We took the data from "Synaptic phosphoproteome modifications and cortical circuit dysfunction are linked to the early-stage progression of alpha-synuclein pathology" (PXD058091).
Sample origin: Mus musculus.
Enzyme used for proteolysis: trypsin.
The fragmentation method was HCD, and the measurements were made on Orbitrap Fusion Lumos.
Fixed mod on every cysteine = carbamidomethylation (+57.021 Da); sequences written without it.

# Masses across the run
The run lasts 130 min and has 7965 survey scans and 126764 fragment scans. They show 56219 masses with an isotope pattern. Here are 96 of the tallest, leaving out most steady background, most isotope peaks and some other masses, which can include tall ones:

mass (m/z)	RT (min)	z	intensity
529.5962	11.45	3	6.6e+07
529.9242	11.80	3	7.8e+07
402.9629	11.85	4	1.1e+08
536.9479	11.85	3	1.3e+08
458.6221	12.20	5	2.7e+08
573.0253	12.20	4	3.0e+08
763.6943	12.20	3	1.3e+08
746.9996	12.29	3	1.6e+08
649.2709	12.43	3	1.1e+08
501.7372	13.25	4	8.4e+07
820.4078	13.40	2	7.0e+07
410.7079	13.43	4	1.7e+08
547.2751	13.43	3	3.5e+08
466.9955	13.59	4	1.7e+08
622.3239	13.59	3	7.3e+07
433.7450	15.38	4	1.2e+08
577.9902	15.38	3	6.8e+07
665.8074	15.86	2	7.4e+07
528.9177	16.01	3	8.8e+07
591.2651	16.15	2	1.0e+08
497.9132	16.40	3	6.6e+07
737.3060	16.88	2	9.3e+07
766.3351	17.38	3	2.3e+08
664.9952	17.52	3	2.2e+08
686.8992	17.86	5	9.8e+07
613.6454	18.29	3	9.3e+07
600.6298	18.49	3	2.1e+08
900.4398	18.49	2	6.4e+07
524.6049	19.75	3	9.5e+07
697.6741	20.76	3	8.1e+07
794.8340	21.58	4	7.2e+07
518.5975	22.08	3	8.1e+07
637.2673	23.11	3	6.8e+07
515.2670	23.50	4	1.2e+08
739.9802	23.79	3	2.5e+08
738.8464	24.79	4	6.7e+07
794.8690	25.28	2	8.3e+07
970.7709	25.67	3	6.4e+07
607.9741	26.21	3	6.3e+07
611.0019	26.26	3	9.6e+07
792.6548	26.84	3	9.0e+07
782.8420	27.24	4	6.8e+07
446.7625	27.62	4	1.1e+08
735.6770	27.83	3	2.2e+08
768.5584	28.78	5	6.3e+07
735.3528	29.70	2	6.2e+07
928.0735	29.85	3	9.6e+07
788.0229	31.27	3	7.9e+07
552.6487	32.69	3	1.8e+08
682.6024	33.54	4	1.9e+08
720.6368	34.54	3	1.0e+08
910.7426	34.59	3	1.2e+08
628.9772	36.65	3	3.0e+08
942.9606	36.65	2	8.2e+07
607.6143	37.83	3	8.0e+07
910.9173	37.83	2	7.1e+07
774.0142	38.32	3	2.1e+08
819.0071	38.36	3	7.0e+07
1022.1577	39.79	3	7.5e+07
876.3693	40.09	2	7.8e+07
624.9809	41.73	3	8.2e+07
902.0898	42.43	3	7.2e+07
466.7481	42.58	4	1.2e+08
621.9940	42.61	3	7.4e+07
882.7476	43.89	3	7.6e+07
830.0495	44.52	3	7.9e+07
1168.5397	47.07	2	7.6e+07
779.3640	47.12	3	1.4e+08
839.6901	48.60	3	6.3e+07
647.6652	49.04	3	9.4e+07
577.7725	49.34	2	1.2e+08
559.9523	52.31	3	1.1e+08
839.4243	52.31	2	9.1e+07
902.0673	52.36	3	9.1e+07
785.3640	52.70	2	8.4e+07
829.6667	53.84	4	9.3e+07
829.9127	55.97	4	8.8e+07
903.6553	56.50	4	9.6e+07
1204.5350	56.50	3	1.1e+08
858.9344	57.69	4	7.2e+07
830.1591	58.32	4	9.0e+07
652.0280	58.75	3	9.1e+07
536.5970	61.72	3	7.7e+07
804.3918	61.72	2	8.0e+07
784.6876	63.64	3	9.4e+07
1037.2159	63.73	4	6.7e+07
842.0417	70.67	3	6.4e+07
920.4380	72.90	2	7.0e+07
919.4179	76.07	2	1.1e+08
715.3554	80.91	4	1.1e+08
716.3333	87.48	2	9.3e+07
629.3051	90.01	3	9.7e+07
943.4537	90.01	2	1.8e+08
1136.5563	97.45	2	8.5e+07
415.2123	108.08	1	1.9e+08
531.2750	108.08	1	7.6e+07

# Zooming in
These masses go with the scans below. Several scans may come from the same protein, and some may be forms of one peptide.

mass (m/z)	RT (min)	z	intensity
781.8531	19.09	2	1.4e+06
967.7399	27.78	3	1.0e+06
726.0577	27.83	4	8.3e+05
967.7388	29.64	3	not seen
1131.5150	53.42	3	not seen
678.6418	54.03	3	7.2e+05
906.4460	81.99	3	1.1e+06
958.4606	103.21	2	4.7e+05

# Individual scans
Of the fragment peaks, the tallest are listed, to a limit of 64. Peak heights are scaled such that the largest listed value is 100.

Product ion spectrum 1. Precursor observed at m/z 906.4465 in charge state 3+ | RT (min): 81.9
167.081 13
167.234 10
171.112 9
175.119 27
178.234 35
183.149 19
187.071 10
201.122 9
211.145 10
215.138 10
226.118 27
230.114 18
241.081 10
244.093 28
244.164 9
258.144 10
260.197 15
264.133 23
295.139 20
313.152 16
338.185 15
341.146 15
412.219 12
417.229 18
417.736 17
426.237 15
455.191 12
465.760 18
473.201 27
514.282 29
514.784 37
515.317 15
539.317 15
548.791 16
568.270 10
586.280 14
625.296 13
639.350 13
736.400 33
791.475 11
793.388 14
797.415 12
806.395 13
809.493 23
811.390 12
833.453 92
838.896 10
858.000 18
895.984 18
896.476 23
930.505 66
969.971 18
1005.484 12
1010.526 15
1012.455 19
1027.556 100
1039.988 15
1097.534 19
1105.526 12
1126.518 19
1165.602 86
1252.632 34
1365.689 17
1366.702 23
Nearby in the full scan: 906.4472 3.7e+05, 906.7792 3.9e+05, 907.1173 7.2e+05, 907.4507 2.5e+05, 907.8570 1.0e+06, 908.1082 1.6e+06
Peptide: DQTGALGPAPGASILSSS[Phospho]PPPPSTLYR
Probability correct: 0.50
Not ruled out: DQTGALGPAPGASILS[Phospho]SSPPPPSTLYR, 0.25; DQTGALGPAPGASILSS[Phospho]SPPPPSTLYR, 0.10
From: Neuronal tyrosine-phosphorylated phosphoinositide-3-kinase adapter 2 (Nyap2, Q8BM65)
Identified fragments, assuming the first: 171.112 is internal LG | 175.119 is y1 | 201.122 is internal SI | 215.138 is internal TL | 226.118 is internal GPA | 230.114 is internal QT | 244.093 is b2 | 313.152 is internal PGAS | 338.185 is y2 | 417.229 is y7++ | 426.237 is internal PGASI | 455.191 is b5-H2O | 465.760 is y8++ | 473.201 is b5 | 514.282 is y9++ | 514.784 is y9++ 13C | 539.317 is internal PGASIL | 548.791 is y10-H3PO4++ | 568.270 is b6-H2O | 586.280 is b6 | 625.296 is b7-H2O | 639.350 is y5 | 736.400 is y6 | 793.388 is b9-H2O | 811.390 is b9 | 833.453 is y7 | 930.505 is y8 | 1010.526 is y9-NH3 | 1027.556 is y9 | 1105.526 is b13-H2O

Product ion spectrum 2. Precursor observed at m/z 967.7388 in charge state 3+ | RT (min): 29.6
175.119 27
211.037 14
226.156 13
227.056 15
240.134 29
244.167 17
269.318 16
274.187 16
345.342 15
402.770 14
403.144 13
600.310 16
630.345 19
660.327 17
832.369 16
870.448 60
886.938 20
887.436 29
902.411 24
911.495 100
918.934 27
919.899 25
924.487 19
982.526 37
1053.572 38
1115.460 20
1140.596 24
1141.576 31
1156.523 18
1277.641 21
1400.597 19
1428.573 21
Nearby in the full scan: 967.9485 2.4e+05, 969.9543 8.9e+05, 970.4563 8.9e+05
Peptide: S[Phospho]RDESASETST[Phospho]PSEHSAAPSPQVEVR
Probability correct: 0.10
Not ruled out: SRDES[Phospho]ASETST[Phospho]PSEHSAAPSPQVEVR, 0.10; SRDESAS[Phospho]ETST[Phospho]PSEHSAAPSPQVEVR, 0.05; SRDESASETS[Phospho]T[Phospho]PSEHSAAPSPQVEVR, 0.05
From: Unconventional myosin-XVIIIa (Myo18a, Q9JMH9), if the peptide is right
Identified fragments, assuming the first: 175.119 is y1 | 240.134 is internal AAP | 274.187 is y2 | 403.144 is internal DESA | 630.345 is y5 | 911.495 is y8 | 982.526 is y9 | 1053.572 is y10 | 1140.596 is y11 | 1277.641 is y12

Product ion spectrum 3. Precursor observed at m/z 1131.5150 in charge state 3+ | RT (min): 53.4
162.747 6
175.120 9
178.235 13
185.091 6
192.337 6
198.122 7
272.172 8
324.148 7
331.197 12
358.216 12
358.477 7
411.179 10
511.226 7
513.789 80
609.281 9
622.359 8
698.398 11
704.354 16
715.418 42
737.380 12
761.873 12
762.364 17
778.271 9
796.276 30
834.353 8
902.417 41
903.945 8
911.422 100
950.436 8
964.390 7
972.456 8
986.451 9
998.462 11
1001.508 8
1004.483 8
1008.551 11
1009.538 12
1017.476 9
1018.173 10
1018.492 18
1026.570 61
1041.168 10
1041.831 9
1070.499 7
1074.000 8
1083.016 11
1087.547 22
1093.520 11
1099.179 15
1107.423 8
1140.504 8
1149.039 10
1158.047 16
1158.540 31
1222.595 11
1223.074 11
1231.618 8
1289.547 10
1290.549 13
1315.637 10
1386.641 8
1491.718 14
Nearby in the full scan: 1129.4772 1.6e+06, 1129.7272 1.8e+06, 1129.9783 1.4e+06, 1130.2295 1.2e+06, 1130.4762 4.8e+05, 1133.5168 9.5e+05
Peptide: SSS[Phospho]PTSHWKPLAPDPSDDEHDPVDSISRPR
Probability correct: 0.40
Not ruled out: SS[Phospho]SPTSHWKPLAPDPSDDEHDPVDSISRPR, 0.10; S[Phospho]SSPTSHWKPLAPDPSDDEHDPVDSISRPR, 0.10; SSSPTS[Phospho]HWKPLAPDPSDDEHDPVDSISRPR, 0.10
From: Unconventional myosin-XVIIIa (Myo18a, Q9JMH9), if the peptide is right
Identified fragments, assuming the first: 175.120 is y1 | 185.091 is internal PS | 272.172 is y2 | 324.148 is internal HW | 358.216 is y6++ | 411.179 is internal SHW | 513.789 is y9++ | 609.281 is internal PTSHW | 698.398 is y6-NH3 | 704.354 is y12++ | 715.418 is y6 | 761.873 is y13++ | 902.417 is y16-H2O++ | 911.422 is y16++ | 1008.551 is y9-H2O | 1009.538 is y9-NH3 | 1017.476 is y18++ | 1026.570 is y9 | 1149.039 is y21-H2O++ | 1158.047 is y21++ | 1158.540 is y21++ 13C | 1290.549 is b24-H3PO4++

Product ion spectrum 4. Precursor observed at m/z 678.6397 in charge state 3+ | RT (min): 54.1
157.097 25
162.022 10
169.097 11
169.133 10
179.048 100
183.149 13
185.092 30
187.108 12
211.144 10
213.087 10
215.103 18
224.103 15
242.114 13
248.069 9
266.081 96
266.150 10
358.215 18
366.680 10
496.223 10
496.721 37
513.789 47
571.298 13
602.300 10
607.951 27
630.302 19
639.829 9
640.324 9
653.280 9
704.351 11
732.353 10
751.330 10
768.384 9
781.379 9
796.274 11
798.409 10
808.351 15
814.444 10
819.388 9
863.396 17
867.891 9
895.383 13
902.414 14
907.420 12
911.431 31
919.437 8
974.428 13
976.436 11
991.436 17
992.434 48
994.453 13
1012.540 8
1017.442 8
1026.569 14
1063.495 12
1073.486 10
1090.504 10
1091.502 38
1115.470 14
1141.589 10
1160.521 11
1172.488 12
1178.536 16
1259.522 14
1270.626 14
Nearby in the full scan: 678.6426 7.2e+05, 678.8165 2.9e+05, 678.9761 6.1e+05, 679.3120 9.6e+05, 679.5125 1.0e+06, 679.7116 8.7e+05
Peptide: PDPSDDEHDPVDSISRPR
Probability correct: 0.90
From: Unconventional myosin-XVIIIa (Myo18a, Q9JMH9)
Identified fragments: 185.092 is a2 | 213.087 is b2 | 358.215 is y6++ | 513.789 is y9++ | 571.298 is y10++ | 607.951 is y16+++ | 639.829 is y11++ | 704.351 is y12++ | 819.388 is y14++ | 902.414 is y16-H2O++ | 911.431 is y16++ | 1026.569 is y9 | 1141.589 is y10

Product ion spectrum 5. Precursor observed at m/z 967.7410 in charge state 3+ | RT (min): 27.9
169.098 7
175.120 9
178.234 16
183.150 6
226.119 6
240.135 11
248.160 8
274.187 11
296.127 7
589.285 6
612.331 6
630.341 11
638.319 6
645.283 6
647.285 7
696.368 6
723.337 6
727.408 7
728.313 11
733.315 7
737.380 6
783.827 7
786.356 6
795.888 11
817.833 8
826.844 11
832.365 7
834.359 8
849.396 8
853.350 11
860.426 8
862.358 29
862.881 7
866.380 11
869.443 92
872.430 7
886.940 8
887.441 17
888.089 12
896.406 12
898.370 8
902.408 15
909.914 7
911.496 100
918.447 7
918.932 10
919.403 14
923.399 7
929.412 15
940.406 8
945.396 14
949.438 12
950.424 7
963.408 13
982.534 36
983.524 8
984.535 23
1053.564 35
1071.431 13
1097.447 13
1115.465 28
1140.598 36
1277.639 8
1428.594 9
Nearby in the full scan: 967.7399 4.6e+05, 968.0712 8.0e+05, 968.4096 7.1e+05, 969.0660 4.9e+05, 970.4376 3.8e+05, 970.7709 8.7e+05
Peptide: SRDESASETS[Phospho]T[Phospho]PSEHSAAPSPQVEVR
Probability correct: 0.60
Not ruled out: SRDESASETST[Phospho]PS[Phospho]EHSAAPSPQVEVR, 0.10; SRDESASET[Phospho]ST[Phospho]PSEHSAAPSPQVEVR, 0.05; SRDESASETS[Phospho]TPS[Phospho]EHSAAPSPQVEVR, 0.05
From: Unconventional myosin-XVIIIa (Myo18a, Q9JMH9)
Identified fragments, assuming the first: 175.120 is y1 | 240.135 is internal AAP | 274.187 is y2 | 638.319 is internal PSPQVE | 727.408 is y6 | 733.315 is b7 | 795.888 is y15++ | 834.359 is a8 | 862.358 is b8 | 911.496 is y8 | 945.396 is b9-H2O | 963.408 is b9 | 982.534 is y9 | 1053.564 is y10 | 1140.598 is y11 | 1277.639 is y12

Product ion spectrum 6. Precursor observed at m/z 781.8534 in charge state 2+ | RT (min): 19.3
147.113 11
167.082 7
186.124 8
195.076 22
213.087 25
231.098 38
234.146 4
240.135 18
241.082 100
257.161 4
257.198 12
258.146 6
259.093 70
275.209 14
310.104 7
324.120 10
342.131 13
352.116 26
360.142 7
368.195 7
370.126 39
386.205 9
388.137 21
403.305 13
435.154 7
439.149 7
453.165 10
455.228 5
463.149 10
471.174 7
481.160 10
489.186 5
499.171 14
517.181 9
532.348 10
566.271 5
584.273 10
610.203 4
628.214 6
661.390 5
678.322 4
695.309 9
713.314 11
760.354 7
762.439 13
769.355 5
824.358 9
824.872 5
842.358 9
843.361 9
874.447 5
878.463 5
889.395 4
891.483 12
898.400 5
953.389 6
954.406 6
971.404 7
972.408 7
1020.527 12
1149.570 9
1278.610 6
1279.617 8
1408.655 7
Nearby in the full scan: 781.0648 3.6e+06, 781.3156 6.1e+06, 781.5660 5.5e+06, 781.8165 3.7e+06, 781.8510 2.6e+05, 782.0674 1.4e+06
Peptide: LSTS[Phospho]SETVNSTAASK
Probability correct: 0.20
Not ruled out: LSTSS[Phospho]ETVNSTAASK, 0.20; LS[Phospho]TSSETVNSTAASK, 0.05; LST[Phospho]SSETVNSTAASK, 0.05
From: Neuronal tyrosine-phosphorylated phosphoinositide-3-kinase adapter 2 (Nyap2, Q8BM65), if the peptide is right
Identified fragments, assuming the first: 147.113 is y1 | 234.146 is y2 | 878.463 is y9

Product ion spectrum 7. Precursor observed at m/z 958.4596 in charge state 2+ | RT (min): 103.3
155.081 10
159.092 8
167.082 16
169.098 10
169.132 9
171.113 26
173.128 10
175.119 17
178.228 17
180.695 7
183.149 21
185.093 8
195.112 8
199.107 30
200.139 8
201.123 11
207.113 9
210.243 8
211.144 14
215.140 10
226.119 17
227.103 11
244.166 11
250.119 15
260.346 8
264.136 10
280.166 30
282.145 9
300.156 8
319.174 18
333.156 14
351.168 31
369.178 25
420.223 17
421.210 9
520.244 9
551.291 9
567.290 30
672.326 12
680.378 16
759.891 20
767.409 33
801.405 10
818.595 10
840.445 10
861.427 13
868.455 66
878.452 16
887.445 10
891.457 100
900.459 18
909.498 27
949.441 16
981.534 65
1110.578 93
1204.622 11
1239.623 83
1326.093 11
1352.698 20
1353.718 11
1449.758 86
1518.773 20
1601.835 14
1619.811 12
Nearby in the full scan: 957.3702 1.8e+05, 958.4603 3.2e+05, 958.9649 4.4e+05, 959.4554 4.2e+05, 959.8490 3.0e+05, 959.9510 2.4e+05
Peptide: TPTS[Phospho]PLEELTSLFTSGR
Probability correct: 0.99
From: Neuronal tyrosine-phosphorylated phosphoinositide-3-kinase adapter 2 (Nyap2, Q8BM65)
Identified fragments: 171.113 is a2 | 173.128 is internal SL-CO | 175.119 is y1 | 183.149 is internal PL-CO | 199.107 is b2 | 201.123 is internal SL | 211.144 is internal PL | 215.140 is internal LT | 282.145 is b3-H2O | 300.156 is b3 | 319.174 is y3 | 369.178 is b4-H3PO4 | 420.223 is y4 | 567.290 is y5 | 680.378 is y6 | 759.891 is y14-H3PO4++ | 767.409 is y7 | 868.455 is y8 | 949.441 is prec-H2O++ | 981.534 is y9 | 1110.578 is y10 | 1239.623 is y11 | 1352.698 is y12 | 1449.758 is y13 | 1518.773 is y14-H3PO4 | 1619.811 is y15-H3PO4

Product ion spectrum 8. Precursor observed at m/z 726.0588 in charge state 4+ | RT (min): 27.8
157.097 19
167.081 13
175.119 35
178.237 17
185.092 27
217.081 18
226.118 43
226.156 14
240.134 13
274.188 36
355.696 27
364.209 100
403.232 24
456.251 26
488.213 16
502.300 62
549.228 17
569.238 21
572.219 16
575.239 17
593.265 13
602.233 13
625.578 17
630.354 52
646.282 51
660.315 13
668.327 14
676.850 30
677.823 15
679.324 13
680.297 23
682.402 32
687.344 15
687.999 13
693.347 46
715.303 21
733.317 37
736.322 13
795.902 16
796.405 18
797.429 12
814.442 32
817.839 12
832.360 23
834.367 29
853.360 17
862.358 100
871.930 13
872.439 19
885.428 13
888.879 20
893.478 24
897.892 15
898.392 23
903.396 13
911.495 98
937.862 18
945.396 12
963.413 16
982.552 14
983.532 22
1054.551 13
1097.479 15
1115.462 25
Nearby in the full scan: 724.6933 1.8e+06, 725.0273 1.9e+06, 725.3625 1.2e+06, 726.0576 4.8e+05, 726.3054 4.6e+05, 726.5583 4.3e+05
Peptide: SRDESASETS[Phospho]T[Phospho]PSEHSAAPSPQVEVR
Probability correct: 0.30
Not ruled out: SRDESASETST[Phospho]PSEHS[Phospho]AAPSPQVEVR, 0.30; SRDESASETST[Phospho]PS[Phospho]EHSAAPSPQVEVR, 0.10; SRDESASETS[Phospho]TPSEHS[Phospho]AAPSPQVEVR, 0.10
From: Unconventional myosin-XVIIIa (Myo18a, Q9JMH9)
Identified fragments, assuming the first: 157.097 is internal PS-CO | 167.081 is internal PS-H2O | 175.119 is y1 | 185.092 is internal PS | 217.081 is internal ES | 226.118 is internal PQ | 240.134 is internal AAP | 274.188 is y2 | 355.696 is y6-NH3++ | 364.209 is y6++ | 403.232 is y3 | 456.251 is y8++ | 488.213 is b4 | 502.300 is y4 | 575.239 is b5 | 630.354 is y5 | 646.282 is b6 | 715.303 is b7-H2O | 733.317 is b7 | 795.902 is y15++ | 796.405 is y15++ 13C | 797.429 is y7-NH3 | 814.442 is y7 | 834.367 is a8 | 862.358 is b8 | 893.478 is y8-H2O | 911.495 is y8 | 945.396 is b9-H2O | 963.413 is b9

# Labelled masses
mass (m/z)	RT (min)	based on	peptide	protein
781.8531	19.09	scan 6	LSTS[Phospho]SETVNSTAASK (only a guess)	Nyap2, if the peptide is right
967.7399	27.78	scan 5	SRDESASETS[Phospho]T[Phospho]PSEHSAAPSPQVEVR (site uncertain)	Myo18a
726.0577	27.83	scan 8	SRDESASETS[Phospho]T[Phospho]PSEHSAAPSPQVEVR (site uncertain)	Myo18a
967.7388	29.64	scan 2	S[Phospho]RDESASETST[Phospho]PSEHSAAPSPQVEVR (only a guess)	Myo18a, if the peptide is right
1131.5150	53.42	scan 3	SSS[Phospho]PTSHWKPLAPDPSDDEHDPVDSISRPR (only a guess)	Myo18a, if the peptide is right
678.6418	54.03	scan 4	PDPSDDEHDPVDSISRPR	Myo18a
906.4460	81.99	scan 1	DQTGALGPAPGASILSSS[Phospho]PPPPSTLYR (site uncertain)	Nyap2
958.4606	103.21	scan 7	TPTS[Phospho]PLEELTSLFTSGR	Nyap2

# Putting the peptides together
- Scans 1 and 7: 2 peptides of Neuronal tyrosine-phosphorylated phosphoinositide-3-kinase adapter 2 (Nyap2, Q8BM65). These scans cover residues 425-451 and 535-551 of its 682 residues. Scan 6 may belong here too.
- Scans 4, 5 and 8: 2 peptides of Unconventional myosin-XVIIIa (Myo18a, Q9JMH9). These scans cover residues 145-170 and 2013-2030 of its 2050 residues. Scans 2 and 3 may belong here too.